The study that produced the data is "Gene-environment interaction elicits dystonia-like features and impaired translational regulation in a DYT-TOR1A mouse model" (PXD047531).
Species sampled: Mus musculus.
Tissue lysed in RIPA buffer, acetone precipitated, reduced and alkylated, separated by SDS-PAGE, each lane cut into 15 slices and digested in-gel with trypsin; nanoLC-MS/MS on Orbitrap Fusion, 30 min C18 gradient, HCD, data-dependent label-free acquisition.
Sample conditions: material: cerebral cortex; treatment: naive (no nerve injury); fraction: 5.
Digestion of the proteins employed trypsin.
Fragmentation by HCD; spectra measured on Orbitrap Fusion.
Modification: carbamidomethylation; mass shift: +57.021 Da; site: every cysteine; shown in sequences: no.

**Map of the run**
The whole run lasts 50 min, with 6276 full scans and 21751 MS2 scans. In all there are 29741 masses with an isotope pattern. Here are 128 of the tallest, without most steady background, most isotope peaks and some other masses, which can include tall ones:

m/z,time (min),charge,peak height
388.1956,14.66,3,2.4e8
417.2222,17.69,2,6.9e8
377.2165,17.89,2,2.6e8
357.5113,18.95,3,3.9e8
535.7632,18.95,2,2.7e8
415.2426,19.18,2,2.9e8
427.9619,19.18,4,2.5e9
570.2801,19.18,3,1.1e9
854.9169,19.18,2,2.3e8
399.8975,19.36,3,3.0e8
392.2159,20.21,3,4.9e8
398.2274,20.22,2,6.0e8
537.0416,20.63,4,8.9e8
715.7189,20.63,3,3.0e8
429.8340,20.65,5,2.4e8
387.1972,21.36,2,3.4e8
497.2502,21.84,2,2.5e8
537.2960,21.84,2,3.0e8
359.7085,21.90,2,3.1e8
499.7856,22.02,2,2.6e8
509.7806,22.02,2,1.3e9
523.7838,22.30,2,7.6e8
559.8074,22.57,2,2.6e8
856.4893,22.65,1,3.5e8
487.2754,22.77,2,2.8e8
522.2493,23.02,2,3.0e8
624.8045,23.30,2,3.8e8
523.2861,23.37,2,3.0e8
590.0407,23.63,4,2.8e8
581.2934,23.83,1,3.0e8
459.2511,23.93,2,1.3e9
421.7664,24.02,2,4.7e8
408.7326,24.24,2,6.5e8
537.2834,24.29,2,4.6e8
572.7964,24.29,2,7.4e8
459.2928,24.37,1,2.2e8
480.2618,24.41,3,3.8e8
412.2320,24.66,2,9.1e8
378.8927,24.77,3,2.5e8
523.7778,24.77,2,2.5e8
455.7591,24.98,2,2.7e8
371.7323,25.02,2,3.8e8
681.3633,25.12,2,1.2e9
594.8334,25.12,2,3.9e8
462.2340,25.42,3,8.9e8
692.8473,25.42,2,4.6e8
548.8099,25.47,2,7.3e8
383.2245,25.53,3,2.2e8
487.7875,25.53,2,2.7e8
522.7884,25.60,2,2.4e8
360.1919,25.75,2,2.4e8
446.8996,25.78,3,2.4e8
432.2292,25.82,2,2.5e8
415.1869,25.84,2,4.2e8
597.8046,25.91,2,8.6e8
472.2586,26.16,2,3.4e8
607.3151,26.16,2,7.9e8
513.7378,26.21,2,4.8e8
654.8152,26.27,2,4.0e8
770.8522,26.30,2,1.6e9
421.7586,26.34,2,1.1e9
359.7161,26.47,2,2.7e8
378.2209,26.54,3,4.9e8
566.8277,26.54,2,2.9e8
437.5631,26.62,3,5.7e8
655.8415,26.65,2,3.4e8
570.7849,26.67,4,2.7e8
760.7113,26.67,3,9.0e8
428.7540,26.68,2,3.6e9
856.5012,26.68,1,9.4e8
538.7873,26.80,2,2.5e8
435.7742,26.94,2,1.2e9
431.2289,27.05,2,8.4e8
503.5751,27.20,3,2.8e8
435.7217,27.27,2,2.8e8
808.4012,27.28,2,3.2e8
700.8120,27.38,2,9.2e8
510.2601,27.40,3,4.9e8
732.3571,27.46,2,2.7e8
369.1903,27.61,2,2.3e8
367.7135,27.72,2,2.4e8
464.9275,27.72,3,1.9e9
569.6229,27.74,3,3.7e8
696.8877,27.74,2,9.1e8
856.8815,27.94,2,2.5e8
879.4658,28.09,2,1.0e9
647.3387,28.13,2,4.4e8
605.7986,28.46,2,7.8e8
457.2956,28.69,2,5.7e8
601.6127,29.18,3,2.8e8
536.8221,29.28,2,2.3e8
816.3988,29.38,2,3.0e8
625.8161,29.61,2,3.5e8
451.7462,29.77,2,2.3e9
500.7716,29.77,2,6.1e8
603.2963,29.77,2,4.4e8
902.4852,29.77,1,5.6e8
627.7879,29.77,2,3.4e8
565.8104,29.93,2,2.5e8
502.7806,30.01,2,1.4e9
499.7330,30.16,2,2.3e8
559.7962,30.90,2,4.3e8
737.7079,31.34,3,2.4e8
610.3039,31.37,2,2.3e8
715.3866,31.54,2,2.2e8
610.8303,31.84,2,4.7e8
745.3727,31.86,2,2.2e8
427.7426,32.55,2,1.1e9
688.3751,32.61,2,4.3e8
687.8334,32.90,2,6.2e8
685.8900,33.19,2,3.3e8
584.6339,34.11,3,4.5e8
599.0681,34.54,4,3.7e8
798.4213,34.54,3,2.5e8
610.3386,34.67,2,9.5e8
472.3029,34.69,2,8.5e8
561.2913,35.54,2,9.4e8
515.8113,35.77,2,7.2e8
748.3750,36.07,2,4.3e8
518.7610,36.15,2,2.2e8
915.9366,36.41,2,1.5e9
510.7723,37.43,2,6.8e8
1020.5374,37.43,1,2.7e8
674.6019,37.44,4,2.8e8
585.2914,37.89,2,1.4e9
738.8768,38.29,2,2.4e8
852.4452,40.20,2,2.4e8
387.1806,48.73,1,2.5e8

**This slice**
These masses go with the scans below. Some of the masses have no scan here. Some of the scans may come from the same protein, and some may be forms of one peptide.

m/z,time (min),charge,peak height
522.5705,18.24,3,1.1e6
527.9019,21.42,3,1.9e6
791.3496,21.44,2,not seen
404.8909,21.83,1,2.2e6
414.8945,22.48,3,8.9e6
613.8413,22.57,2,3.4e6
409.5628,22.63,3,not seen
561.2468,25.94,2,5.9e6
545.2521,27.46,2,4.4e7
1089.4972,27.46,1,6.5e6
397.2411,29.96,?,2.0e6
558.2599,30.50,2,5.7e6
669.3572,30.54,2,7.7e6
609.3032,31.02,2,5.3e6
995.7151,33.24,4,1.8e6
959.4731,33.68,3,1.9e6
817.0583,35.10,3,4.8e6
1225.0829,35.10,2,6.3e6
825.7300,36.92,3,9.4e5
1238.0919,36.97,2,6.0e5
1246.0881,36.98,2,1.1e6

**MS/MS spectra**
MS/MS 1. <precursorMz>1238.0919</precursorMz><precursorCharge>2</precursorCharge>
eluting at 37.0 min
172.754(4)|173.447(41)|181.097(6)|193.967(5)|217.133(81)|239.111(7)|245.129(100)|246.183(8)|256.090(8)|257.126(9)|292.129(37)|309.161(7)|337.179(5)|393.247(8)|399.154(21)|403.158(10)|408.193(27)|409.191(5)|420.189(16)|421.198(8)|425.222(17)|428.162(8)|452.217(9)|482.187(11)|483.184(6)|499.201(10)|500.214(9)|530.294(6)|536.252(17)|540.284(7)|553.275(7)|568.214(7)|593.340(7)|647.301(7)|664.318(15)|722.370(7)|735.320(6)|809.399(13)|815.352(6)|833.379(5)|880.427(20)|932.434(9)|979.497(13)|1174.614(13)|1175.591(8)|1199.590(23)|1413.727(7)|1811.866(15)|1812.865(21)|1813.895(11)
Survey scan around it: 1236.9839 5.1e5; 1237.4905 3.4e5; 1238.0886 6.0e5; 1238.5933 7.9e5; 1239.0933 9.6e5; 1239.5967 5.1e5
Labelled peaks: 246.183 is y2+ | 393.247 is y3+ | 593.340 is y5+ | 722.370 is y6+ | 809.399 is y7+ | 880.427 is y8+ | 979.497 is y9+ | 1199.590 is y11+ | 1413.727 is y13+ | 1811.866 is y17+ | 245.129 is b2+ | 408.193 is b3+ | 536.252 is b4+ | 664.318 is b5+ | 217.133 is a2+ | 257.126 is int(QQ) | 292.129 is int(YQ) | 420.189 is int(YQQ) | 1812.865 is y17+ isotope
Proposed peptide: (+26.02)-AFYQQPDADTIGYVASEEAFVK (fairly confident, 90%)

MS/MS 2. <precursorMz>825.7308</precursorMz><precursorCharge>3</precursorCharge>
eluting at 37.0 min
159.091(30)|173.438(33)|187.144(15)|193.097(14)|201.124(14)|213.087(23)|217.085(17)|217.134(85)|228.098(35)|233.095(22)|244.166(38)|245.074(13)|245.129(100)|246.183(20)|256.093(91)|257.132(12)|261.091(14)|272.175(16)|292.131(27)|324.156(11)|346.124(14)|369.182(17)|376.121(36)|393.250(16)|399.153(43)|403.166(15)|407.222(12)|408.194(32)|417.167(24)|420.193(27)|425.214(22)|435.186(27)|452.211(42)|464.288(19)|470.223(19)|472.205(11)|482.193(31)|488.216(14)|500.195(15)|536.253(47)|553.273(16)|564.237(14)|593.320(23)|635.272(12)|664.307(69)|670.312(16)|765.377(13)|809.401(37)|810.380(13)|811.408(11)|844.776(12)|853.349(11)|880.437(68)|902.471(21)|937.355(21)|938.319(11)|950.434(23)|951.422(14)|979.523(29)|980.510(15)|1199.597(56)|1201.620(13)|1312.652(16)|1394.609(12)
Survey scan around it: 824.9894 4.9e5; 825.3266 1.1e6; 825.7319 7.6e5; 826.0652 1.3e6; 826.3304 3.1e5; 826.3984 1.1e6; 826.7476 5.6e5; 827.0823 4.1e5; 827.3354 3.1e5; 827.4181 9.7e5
The same neutral mass as scan 1, in a different charge state and at about the same time. The peaks in common include that scan's b3+, b4+, b5+, y2+, y3+, y7+, y8+ and y11+.
Labelled peaks: 246.183 is y2+ | 393.250 is y3+ | 464.288 is y4+ | 593.320 is y5+ | 809.401 is y7+ | 880.437 is y8+ | 979.523 is y9+ | 1199.597 is y11+ | 1312.652 is y12+ | 245.129 is b2+ | 408.194 is b3+ | 536.253 is b4+ | 664.307 is b5+ | 217.134 is a2+ | 346.124 is int(SEE) | 399.153 is int(PDAD)
Proposed peptide: (+26.02)-AFYQQPDADTIGYVASEEAFVK (fairly confident, 90%)

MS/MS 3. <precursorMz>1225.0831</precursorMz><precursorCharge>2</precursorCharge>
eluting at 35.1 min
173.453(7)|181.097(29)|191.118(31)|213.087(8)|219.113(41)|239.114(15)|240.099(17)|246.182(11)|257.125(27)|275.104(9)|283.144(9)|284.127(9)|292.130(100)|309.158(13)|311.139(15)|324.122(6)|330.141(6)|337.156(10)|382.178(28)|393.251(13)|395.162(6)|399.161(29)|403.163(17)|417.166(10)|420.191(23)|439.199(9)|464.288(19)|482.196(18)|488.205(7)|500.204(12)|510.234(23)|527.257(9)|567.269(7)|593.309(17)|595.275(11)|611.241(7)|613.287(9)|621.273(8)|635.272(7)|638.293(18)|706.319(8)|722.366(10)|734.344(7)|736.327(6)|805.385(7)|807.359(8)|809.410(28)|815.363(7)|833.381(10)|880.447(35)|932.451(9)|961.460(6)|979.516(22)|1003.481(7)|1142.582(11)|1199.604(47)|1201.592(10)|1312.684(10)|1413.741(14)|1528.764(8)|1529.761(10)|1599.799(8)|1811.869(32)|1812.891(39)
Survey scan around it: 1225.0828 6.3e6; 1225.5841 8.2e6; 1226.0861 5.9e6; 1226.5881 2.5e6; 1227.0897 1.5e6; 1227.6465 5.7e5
Relative to scan 1, the neutral mass is about 26.02 Da lighter. The peaks in common include scan 1's y3+, y6+, y7+, y8+, y9+, y11+, y13+ and y17+. Moved by the same mass: that scan's b2+ to 219.113, b3+ to 382.178, b4+ to 510.234, b5+ to 638.293.
Labelled peaks: 246.182 is y2+ | 393.251 is y3+ | 464.288 is y4+ | 722.366 is y6+ | 809.410 is y7+ | 880.447 is y8+ | 979.516 is y9+ | 1142.582 is y10+ | 1199.604 is y11+ | 1312.684 is y12+ | 1413.741 is y13+ | 1528.764 is y14+ | 1599.799 is y15+ | 1811.869 is y17+ | 219.113 is b2+ | 382.178 is b3+ | 510.234 is b4+ | 638.293 is b5+ | 961.460 is y18-H2O++ | 621.273 is b5-NH3+ | 191.118 is a2+ | 213.087 is int(PD) | 257.125 is int(QQ) | 283.144 is int(FY-CO) | 284.127 is int(PDA) | 292.130 is int(YQ) | 311.139 is int(FY) | 417.166 is int(ASEE) | 420.191 is int(YQQ) | 439.199 is int(FYQ) | 500.204 is int(PDADT) | 613.287 is int(PDADTI) | 1529.761 is y14+ isotope
Proposed peptide: AFYQQPDADTIGYVASEEAFVK (confident, 99%)

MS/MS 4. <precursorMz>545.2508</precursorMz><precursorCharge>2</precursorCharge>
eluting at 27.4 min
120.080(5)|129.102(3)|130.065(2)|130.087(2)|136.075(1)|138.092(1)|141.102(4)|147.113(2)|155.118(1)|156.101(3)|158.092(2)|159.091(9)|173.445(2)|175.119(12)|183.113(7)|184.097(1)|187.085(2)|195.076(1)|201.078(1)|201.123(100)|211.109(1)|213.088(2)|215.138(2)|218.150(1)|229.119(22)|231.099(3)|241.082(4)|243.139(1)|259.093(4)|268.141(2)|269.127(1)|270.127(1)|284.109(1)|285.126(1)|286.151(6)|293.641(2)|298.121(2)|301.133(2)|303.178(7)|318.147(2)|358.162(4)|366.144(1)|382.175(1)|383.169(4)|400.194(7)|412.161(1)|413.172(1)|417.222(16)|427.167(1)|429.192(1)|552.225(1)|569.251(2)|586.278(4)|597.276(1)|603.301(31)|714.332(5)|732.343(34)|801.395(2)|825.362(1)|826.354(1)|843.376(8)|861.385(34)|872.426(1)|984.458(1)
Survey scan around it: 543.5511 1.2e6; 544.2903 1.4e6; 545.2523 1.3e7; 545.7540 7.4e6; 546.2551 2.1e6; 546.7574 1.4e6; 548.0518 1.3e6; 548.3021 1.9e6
Labelled peaks: 175.119 is y1+ | 303.178 is y2+ | 417.222 is y3+ | 603.301 is y4+ | 732.343 is y5+ | 861.385 is y6+ | 229.119 is b2+ | 358.162 is b3+ | 158.092 is y1-NH3+ | 286.151 is y2-NH3+ | 400.194 is y3-NH3+ | 586.278 is y4-NH3+ | 293.641 is y4-NH3++ | 714.332 is y5-H2O+ | 843.376 is y6-H2O+ | 211.109 is b2-H2O+ | 201.123 is a2+ | 231.099 is int(EE-CO) | 241.082 is int(EE-H2O) | 259.093 is int(EE) | 429.192 is int(WNQ) | 159.091 is imm(W)
Proposed peptide: DLEEWNQR (confident, 99%)

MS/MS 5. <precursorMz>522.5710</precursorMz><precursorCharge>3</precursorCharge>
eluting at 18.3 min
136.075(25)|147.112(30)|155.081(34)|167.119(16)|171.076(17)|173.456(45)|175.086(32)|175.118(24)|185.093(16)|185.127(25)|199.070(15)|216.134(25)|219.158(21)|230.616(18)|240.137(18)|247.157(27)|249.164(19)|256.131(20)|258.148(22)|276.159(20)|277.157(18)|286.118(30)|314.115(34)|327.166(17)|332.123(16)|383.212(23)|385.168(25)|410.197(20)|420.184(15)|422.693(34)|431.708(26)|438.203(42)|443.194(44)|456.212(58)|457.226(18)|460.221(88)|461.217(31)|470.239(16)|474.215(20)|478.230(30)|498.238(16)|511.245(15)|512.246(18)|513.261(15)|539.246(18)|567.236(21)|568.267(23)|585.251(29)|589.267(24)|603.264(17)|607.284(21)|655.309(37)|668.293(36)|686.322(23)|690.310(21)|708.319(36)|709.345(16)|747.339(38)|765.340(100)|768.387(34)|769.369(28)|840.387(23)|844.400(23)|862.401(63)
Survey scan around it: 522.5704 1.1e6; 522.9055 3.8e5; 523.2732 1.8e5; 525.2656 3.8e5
Labelled peaks: 147.112 is y1+ | 276.159 is y2+ | 478.230 is y3+ | 607.284 is y4+ | 708.319 is y5+ | 765.340 is y6+ | 862.401 is y7+ | 431.708 is y7++ | 474.215 is b4+ | 603.264 is b5+ | 258.148 is y2-H2O+ | 460.221 is y3-H2O+ | 230.616 is y3-H2O++ | 589.267 is y4-H2O+ | 690.310 is y5-H2O+ | 747.339 is y6-H2O+ | 844.400 is y7-H2O+ | 422.693 is y7-H2O++ | 199.070 is b2-H2O+ | 327.166 is b3-H2O+ | 456.212 is b4-H2O+ | 585.251 is b5-H2O+ | 840.387 is b8-H2O+ | 155.081 is int(PG) | 216.134 is int(SK) | 256.131 is int(TPG) | 314.115 is int(EW(+15.99)-H2O) | 332.123 is int(EW(+15.99))
Proposed peptide: ESKEETPGTEW(+15.99)EK (fairly confident, 90%)

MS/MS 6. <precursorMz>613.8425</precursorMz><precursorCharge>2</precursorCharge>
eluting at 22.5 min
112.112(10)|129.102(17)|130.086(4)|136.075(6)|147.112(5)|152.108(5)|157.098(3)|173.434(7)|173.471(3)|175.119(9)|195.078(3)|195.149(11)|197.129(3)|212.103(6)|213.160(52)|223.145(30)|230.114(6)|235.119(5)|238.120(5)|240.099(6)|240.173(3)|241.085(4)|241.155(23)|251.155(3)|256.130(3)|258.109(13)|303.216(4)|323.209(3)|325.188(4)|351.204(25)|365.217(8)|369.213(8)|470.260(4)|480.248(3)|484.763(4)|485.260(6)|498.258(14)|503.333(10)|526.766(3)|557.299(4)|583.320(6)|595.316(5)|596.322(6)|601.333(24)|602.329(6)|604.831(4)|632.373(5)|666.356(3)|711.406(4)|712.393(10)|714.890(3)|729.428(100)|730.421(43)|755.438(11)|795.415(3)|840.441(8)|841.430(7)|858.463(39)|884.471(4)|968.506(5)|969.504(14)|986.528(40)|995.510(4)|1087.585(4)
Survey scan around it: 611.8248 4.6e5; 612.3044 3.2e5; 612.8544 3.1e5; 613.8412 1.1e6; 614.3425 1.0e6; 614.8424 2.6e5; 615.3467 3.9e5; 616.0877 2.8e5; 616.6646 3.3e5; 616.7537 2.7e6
Labelled peaks: 147.112 is y1+ | 303.216 is y2+ | 503.333 is y4+ | 632.373 is y5+ | 729.428 is y6+ | 365.217 is y6++ | 858.463 is y7+ | 986.528 is y8+ | 1087.585 is y9+ | 241.155 is b2+ | 369.213 is b3+ | 498.258 is b4+ | 595.316 is b5+ | 129.102 is y1-H2O+ | 130.086 is y1-NH3+ | 711.406 is y6-H2O+ | 712.393 is y6-NH3+ | 841.430 is y7-NH3+ | 968.506 is y8-H2O+ | 969.504 is y8-NH3+ | 484.763 is y8-H2O++ | 485.260 is y8-NH3++ | 223.145 is b2-H2O+ | 351.204 is b3-H2O+ | 480.248 is b4-H2O+ | 112.112 is a1+ | 213.160 is a2+ | 470.260 is a4+ | 604.831 is prec-H2O++ | 212.103 is int(TQ-H2O) | 230.114 is int(TQ) | 240.099 is int(QE-H2O) | 258.109 is int(QE) | 583.320 is int(PESIR)
Proposed peptide: (+26.02)-LTQEPESIRK (leaning, 70%)

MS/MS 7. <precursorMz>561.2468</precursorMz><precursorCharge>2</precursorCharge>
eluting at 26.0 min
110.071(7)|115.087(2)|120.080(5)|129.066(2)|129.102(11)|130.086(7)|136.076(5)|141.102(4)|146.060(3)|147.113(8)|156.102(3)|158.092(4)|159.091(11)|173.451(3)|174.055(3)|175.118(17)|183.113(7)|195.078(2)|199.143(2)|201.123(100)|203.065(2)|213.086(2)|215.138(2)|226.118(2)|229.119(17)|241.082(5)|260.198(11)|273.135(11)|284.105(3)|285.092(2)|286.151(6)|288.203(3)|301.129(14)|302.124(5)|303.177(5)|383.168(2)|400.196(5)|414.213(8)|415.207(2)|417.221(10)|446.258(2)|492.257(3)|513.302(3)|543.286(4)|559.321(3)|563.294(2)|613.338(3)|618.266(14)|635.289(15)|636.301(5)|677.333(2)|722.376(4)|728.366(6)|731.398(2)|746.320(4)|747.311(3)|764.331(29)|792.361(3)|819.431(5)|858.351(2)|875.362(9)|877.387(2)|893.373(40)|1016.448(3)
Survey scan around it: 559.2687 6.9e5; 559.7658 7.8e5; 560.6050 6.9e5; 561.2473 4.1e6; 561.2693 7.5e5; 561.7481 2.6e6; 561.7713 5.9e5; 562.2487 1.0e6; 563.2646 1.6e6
Against scan 4, this peptide measures about 31.99 Da heavier. The peaks in common include that scan's b2+, y1+, y2+ and y3+. Shifted by that mass: scan 4's y4+ to 635.289, y5+ to 764.331, y6+ to 893.373.
Labelled peaks: 175.118 is y1+ | 303.177 is y2+ | 417.221 is y3+ | 635.289 is y4+ | 764.331 is y5+ | 893.373 is y6+ | 229.119 is b2+ | 158.092 is y1-NH3+ | 286.151 is y2-NH3+ | 400.196 is y3-NH3+ | 618.266 is y4-NH3+ | 746.320 is y5-H2O+ | 747.311 is y5-NH3+ | 875.362 is y6-H2O+ | 201.123 is a2+ | 159.091 is imm(W)
Proposed peptide: DLEEW(+31.99)NQR (fairly confident, 90%)

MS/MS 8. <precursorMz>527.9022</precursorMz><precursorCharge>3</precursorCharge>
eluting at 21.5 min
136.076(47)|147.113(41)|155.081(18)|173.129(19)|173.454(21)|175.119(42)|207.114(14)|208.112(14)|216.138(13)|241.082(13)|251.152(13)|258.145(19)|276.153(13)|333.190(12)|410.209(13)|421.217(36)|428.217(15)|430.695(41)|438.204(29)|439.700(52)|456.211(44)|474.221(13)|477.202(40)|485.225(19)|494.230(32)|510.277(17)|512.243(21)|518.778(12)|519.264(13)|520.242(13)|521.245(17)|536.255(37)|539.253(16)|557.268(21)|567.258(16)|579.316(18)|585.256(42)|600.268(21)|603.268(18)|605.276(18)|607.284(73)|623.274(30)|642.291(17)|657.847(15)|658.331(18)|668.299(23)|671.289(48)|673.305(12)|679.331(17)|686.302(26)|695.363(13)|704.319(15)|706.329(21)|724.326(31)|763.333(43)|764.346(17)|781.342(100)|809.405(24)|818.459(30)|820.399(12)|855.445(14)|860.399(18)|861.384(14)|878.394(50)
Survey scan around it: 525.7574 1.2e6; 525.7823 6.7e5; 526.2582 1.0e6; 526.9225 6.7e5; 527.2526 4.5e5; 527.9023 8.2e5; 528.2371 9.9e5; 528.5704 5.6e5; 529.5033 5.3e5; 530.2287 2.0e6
Against scan 5, this peptide measures about 15.99 Da heavier. The peaks in common include scan 5's b4+, b5+, y1+ and y2+. Moved by the same mass: that scan's y3+ to 494.230, y4+ to 623.274, y5+ to 724.326, y6+ to 781.342, y7+ to 878.394.
Labelled peaks: 147.113 is y1+ | 276.153 is y2+ | 494.230 is y3+ | 623.274 is y4+ | 724.326 is y5+ | 781.342 is y6+ | 878.394 is y7+ | 439.700 is y7++ | 474.221 is b4+ | 603.268 is b5+ | 704.319 is b6+ | 258.145 is y2-H2O+ | 477.202 is y3-NH3+ | 763.333 is y6-H2O+ | 860.399 is y7-H2O+ | 861.384 is y7-NH3+ | 430.695 is y7-H2O++ | 456.211 is b4-H2O+ | 585.256 is b5-H2O+ | 686.302 is b6-H2O+ | 155.081 is int(PG) | 216.138 is int(SK)
Proposed peptide: ESKEETPGTEW(+31.99)EK (fairly confident, 90%)

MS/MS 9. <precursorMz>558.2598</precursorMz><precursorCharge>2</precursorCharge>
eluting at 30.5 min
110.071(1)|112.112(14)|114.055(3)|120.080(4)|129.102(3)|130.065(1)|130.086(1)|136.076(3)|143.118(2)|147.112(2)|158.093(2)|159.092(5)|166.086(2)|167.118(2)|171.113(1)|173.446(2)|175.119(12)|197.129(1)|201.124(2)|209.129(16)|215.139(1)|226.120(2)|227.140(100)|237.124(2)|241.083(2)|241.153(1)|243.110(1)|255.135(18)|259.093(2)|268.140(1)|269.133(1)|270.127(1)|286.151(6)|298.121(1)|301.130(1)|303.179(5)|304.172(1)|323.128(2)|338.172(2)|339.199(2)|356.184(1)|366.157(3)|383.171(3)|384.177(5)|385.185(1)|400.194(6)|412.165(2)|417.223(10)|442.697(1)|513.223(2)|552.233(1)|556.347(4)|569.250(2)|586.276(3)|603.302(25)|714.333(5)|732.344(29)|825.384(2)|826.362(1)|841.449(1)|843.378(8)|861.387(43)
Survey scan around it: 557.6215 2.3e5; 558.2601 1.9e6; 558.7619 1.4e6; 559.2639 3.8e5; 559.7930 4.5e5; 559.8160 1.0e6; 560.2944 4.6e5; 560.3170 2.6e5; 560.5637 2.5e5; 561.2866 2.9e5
Against scan 4, this peptide measures about 26.02 Da heavier. Shared peaks include scan 4's y1+, y2+, y3+, y4+, y5+ and y6+. Shifted by that mass: that scan's b2+ to 255.135, b3+ to 384.177.
Labelled peaks: 175.119 is y1+ | 303.179 is y2+ | 417.223 is y3+ | 603.302 is y4+ | 732.344 is y5+ | 861.387 is y6+ | 255.135 is b2+ | 384.177 is b3+ | 513.223 is b4+ | 158.093 is y1-NH3+ | 286.151 is y2-NH3+ | 400.194 is y3-NH3+ | 586.276 is y4-NH3+ | 714.333 is y5-H2O+ | 843.378 is y6-H2O+ | 237.124 is b2-H2O+ | 114.055 is a1+ | 227.140 is a2+ | 356.184 is a3+ | 241.083 is int(EE-H2O) | 243.110 is int(NQ) | 259.093 is int(EE) | 301.130 is int(WN) | 159.092 is imm(W)
Proposed peptide: (+26.02)-DLEEWNQR (fairly confident, 85%)

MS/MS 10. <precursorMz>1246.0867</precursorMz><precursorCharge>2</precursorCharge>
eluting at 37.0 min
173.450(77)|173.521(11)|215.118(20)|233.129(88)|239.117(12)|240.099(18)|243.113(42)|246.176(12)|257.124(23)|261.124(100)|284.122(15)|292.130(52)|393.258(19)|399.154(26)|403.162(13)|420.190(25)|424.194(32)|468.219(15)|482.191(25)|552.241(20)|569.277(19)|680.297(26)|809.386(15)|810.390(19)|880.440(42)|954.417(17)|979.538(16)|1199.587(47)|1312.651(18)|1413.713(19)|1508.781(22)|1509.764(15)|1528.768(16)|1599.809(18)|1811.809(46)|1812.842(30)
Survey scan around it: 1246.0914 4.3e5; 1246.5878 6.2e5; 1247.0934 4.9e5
Labelled peaks: 880.440 is y8+ | 1199.587 is y11+ | 1413.713 is y13+ | 1528.768 is y14+ | 1599.809 is y15+ | 261.124 is b2+ | 424.194 is b3+ | 552.241 is b4+ | 680.297 is b5+ | 243.113 is b2-H2O+ | 233.129 is a2+ | 257.124 is int(QQ) | 284.122 is int(PDA) | 292.130 is int(YQ) | 399.154 is int(PDAD) | 420.190 is int(YQQ)
Proposed peptide: (+42.01)-AFYQQPDADTIGYVASEEAFVK (doubtful, 35%)

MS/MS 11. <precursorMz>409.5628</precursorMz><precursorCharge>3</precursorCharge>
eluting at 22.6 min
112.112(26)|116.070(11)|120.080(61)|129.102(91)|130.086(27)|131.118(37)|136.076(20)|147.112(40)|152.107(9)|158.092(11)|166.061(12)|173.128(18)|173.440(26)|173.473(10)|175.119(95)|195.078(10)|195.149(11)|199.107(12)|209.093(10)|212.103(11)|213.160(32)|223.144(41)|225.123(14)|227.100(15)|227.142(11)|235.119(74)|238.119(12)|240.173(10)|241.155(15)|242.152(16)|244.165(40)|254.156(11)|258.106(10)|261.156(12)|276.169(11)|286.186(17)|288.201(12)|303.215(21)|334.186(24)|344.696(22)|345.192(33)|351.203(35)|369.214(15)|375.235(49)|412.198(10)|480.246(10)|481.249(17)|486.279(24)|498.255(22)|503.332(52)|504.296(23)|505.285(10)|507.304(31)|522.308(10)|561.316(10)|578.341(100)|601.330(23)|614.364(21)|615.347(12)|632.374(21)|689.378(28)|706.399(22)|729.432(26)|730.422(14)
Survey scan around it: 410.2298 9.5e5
Labelled peaks: 147.112 is y1+ | 303.215 is y2+ | 503.332 is y4+ | 632.374 is y5+ | 729.432 is y6+ | 241.155 is b2+ | 369.214 is b3+ | 498.255 is b4+ | 129.102 is y1-H2O+ | 130.086 is y1-NH3+ | 286.186 is y2-NH3+ | 614.364 is y5-H2O+ | 615.347 is y5-NH3+ | 223.144 is b2-H2O+ | 351.203 is b3-H2O+ | 480.246 is b4-H2O+ | 112.112 is a1+ | 213.160 is a2+
Proposed peptide: (+26.02)-LTQEPESIRK (fairly confident, 90%)

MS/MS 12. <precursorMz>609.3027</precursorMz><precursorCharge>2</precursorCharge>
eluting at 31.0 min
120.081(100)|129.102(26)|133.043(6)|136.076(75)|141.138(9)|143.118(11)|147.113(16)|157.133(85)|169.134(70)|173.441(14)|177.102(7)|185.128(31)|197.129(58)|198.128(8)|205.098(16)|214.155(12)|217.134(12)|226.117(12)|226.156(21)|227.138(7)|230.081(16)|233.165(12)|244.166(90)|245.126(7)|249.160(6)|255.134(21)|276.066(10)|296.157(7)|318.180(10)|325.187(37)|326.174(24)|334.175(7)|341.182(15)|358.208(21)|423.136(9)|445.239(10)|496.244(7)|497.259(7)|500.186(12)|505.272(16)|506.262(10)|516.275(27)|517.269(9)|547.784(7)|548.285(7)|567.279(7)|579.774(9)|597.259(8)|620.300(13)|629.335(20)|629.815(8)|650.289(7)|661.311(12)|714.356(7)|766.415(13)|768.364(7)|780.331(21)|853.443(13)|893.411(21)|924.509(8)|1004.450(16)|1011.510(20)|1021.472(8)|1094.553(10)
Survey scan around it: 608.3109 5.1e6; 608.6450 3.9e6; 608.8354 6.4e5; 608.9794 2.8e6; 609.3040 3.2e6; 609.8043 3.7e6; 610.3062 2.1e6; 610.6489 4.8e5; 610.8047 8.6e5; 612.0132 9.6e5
Labelled peaks: 147.113 is y1+ | 244.166 is y2+ | 358.208 is y3+ | 505.272 is y4+ | 620.300 is y5+ | 780.331 is y6+ | 893.411 is y7+ | 1021.472 is y8+ | 197.129 is b2+ | 325.187 is b3+ | 129.102 is y1-H2O+ | 226.156 is y2-H2O+ | 227.138 is y2-NH3+ | 341.182 is y3-NH3+ | 1004.450 is y8-NH3+ | 169.134 is a2+ | 276.066 is int(CD) | 120.081 is imm(F) | 133.043 is imm(C(cam))
Proposed peptide: (+26.02)-VAQLCDFNPK (fairly confident, 90%)

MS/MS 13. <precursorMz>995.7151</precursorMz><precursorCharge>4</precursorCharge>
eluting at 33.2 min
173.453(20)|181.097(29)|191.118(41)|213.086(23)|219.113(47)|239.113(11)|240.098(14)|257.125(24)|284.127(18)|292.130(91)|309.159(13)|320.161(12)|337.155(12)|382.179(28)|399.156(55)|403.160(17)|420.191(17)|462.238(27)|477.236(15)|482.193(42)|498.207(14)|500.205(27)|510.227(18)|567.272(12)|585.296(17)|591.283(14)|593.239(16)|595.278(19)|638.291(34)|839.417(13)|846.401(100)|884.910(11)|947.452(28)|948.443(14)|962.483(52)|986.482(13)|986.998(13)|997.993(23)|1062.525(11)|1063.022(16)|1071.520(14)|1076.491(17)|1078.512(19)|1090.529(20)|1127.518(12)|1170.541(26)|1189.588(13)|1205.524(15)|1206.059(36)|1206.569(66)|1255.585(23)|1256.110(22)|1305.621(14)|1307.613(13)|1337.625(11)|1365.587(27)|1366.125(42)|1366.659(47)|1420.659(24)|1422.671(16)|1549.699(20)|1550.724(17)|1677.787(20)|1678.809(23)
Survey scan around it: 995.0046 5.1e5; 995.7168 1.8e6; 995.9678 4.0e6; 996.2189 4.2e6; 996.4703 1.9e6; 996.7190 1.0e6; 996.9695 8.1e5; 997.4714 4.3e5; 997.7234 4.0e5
Compared with scan 3, this peptide measures about 1530.68 Da heavier. The peaks in common include scan 3's b2+, b3+, b4+ and b5+.
Labelled peaks: 462.238 is y3+ | 591.283 is y4+ | 846.401 is y7+ | 947.452 is y8+ | 1076.491 is y9+ | 1205.524 is y10+ | 1420.659 is y12+ | 1549.699 is y13+ | 1677.787 is y14+ | 839.417 is y14++ | 962.483 is y16++ | 997.993 is y17++ | 1062.525 is y18++ | 1170.541 is y20++ | 1206.059 is y21++ | 1255.585 is y22++ | 948.443 is y25+++ | 219.113 is b2+ | 382.179 is b3+ | 510.227 is b4+ | 638.291 is b5+ | 1307.613 is b12+ | 191.118 is a2+ | 213.086 is int(PD) | 257.125 is int(QQ) | 284.127 is int(PDA) | 292.130 is int(YQ) | 320.161 is int(GYV) | 420.191 is int(YQQ) | 1063.022 is y18++ isotope | 1206.569 is y21++ isotope
Proposed peptide: AFYQQPDADTIGYVASEEAFVKESKEETPGTEWEK (confident, 99%)

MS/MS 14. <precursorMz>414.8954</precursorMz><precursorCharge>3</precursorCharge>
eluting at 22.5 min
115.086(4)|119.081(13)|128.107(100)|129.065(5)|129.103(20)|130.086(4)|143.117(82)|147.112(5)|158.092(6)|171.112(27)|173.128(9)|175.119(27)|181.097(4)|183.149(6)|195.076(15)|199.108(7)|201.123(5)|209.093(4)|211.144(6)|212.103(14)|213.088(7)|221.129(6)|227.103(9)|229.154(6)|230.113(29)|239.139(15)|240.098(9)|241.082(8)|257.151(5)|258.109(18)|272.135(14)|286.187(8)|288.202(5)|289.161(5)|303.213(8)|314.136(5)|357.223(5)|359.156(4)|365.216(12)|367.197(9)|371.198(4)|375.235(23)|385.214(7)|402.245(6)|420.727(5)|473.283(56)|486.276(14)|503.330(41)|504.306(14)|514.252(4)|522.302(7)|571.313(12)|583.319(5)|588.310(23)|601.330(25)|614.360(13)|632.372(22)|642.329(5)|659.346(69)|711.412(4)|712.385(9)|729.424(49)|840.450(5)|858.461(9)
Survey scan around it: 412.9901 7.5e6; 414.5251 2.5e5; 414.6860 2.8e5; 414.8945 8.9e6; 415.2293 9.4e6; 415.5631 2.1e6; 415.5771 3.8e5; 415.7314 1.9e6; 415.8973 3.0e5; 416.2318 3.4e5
Against scan 11, the neutral mass is about 16.00 Da heavier. Recurring here: scan 11's y1+, y2+, y4+, y5+ and y6+. Moved by the same mass: that scan's b2+ to 257.151, b3+ to 385.214, b4+ to 514.252.
Labelled peaks: 147.112 is y1+ | 303.213 is y2+ | 503.330 is y4+ | 632.372 is y5+ | 729.424 is y6+ | 365.216 is y6++ | 858.461 is y7+ | 257.151 is b2+ | 385.214 is b3+ | 514.252 is b4+ | 129.103 is y1-H2O+ | 130.086 is y1-NH3+ | 286.187 is y2-NH3+ | 614.360 is y5-H2O+ | 711.412 is y6-H2O+ | 840.450 is y7-H2O+ | 420.727 is y7-H2O++ | 239.139 is b2-H2O+ | 367.197 is b3-H2O+ | 128.107 is a1+ | 229.154 is a2+ | 314.136 is int(PES) | 357.223 is int(SIR) | 359.156 is int(TQE) | 583.319 is int(PESIR)
Proposed peptide: (+42.01)-LTQEPESIRK (fairly confident, 85%)

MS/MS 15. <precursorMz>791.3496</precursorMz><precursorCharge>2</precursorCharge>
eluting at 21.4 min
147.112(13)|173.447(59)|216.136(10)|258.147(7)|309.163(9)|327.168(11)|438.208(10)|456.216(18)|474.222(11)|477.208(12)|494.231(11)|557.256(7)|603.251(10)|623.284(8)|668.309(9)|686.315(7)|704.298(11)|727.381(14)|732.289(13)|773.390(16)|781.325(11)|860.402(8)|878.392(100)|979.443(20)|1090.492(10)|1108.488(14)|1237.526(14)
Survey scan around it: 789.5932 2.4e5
The same neutral mass as scan 8, in a different charge state and at about the same time. Shared peaks include scan 8's b4+, y1+, y3+, y6+ and y7+.
Labelled peaks: 147.112 is y1+ | 494.231 is y3+ | 781.325 is y6+ | 878.392 is y7+ | 979.443 is y8+ | 1108.488 is y9+ | 1237.526 is y10+ | 474.222 is b4+ | 603.251 is b5+ | 704.298 is b6+ | 258.147 is y2-H2O+ | 327.168 is b3-H2O+ | 456.216 is b4-H2O+ | 216.136 is int(SK) | 732.289 is int(PGTEW(+31.99)E)
Proposed peptide: ESKEETPGTEW(+31.99)EK (fairly confident, 90%)

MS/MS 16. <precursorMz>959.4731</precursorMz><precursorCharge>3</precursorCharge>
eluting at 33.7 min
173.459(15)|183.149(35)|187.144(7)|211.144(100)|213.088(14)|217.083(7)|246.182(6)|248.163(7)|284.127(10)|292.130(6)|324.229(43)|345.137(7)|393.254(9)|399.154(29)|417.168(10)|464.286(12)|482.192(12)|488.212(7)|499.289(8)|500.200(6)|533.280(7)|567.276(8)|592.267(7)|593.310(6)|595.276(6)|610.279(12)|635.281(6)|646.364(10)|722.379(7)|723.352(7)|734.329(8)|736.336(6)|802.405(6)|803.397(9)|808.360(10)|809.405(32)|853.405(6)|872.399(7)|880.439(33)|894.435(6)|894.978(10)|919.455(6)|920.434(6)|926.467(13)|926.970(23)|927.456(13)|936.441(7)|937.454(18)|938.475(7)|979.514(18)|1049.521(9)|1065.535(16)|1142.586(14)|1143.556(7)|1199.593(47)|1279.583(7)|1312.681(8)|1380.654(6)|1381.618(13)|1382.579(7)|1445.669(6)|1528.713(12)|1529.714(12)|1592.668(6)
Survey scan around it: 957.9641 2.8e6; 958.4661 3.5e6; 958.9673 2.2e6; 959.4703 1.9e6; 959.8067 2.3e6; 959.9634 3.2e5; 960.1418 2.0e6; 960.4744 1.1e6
Compared with scan 3, the neutral mass is about 427.25 Da heavier. Recurring here: scan 3's y3+, y4+, y6+, y8+, y9+, y10+, y11+ and y12+. Shifted by that mass: scan 3's b2+ to 646.364 (b6+ here), b3+ to 809.405 (b7+ here), b5+ to 1065.535 (b9+ here).
Labelled peaks: 246.182 is y2+ | 393.254 is y3+ | 464.286 is y4+ | 722.379 is y6+ | 880.439 is y8+ | 979.514 is y9+ | 1142.586 is y10+ | 1199.593 is y11+ | 1312.681 is y12+ | 499.289 is b5+ | 646.364 is b6+ | 809.405 is b7+ | 1065.535 is b9+ | 533.280 is b9++ | 919.455 is b8-H2O+ | 920.434 is b8-NH3+ | 1445.669 is b13-H2O+ | 723.352 is b13-H2O++ | 284.127 is int(PDA) | 399.154 is int(PDAD) | 500.200 is int(PDADT)
Proposed peptide: IADKAFYQQPDADTIGYVASEEAFVK (confident, 99%)

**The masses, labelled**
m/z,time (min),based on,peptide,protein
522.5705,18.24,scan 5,ESKEETPGTEW(+15.99)EK,Cltb
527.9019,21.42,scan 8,ESKEETPGTEW(+31.99)EK,Cltb
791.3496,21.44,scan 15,ESKEETPGTEW(+31.99)EK,Cltb
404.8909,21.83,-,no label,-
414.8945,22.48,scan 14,(+42.01)-LTQEPESIRK,Cltb
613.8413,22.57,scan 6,(+26.02)-LTQEPESIRK (uncertain),"Cltb, if the peptide is right"
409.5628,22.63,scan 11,(+26.02)-LTQEPESIRK,Cltb
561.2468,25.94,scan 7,DLEEW(+31.99)NQR,Cltb
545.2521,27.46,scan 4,DLEEWNQR,Cltb
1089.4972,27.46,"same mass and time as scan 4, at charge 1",DLEEWNQR,Cltb
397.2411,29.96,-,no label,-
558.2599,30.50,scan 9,(+26.02)-DLEEWNQR,Cltb
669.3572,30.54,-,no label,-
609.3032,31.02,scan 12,(+26.02)-VAQLCDFNPK,Cltb
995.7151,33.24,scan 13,AFYQQPDADTIGYVASEEAFVKESKEETPGTEWEK,Cltb
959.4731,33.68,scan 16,IADKAFYQQPDADTIGYVASEEAFVK,Cltb
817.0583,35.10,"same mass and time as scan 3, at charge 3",AFYQQPDADTIGYVASEEAFVK,Cltb
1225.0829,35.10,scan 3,AFYQQPDADTIGYVASEEAFVK,Cltb
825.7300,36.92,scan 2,(+26.02)-AFYQQPDADTIGYVASEEAFVK,Cltb
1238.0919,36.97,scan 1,(+26.02)-AFYQQPDADTIGYVASEEAFVK,Cltb
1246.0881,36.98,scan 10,(+42.01)-AFYQQPDADTIGYVASEEAFVK (only a guess),"Cltb, if the peptide is right"

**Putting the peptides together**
- Scans 1, 2, 3, 4, 5, 7, 8, 9, 11, 12, 13, 14, 15 and 16: 7 peptides of Clathrin light chain B (Cltb, Q6IRU5). These scans cover residues 96-105, 135-142 and 156-204 of its 229 residues. Scans 6 and 10 may belong here too.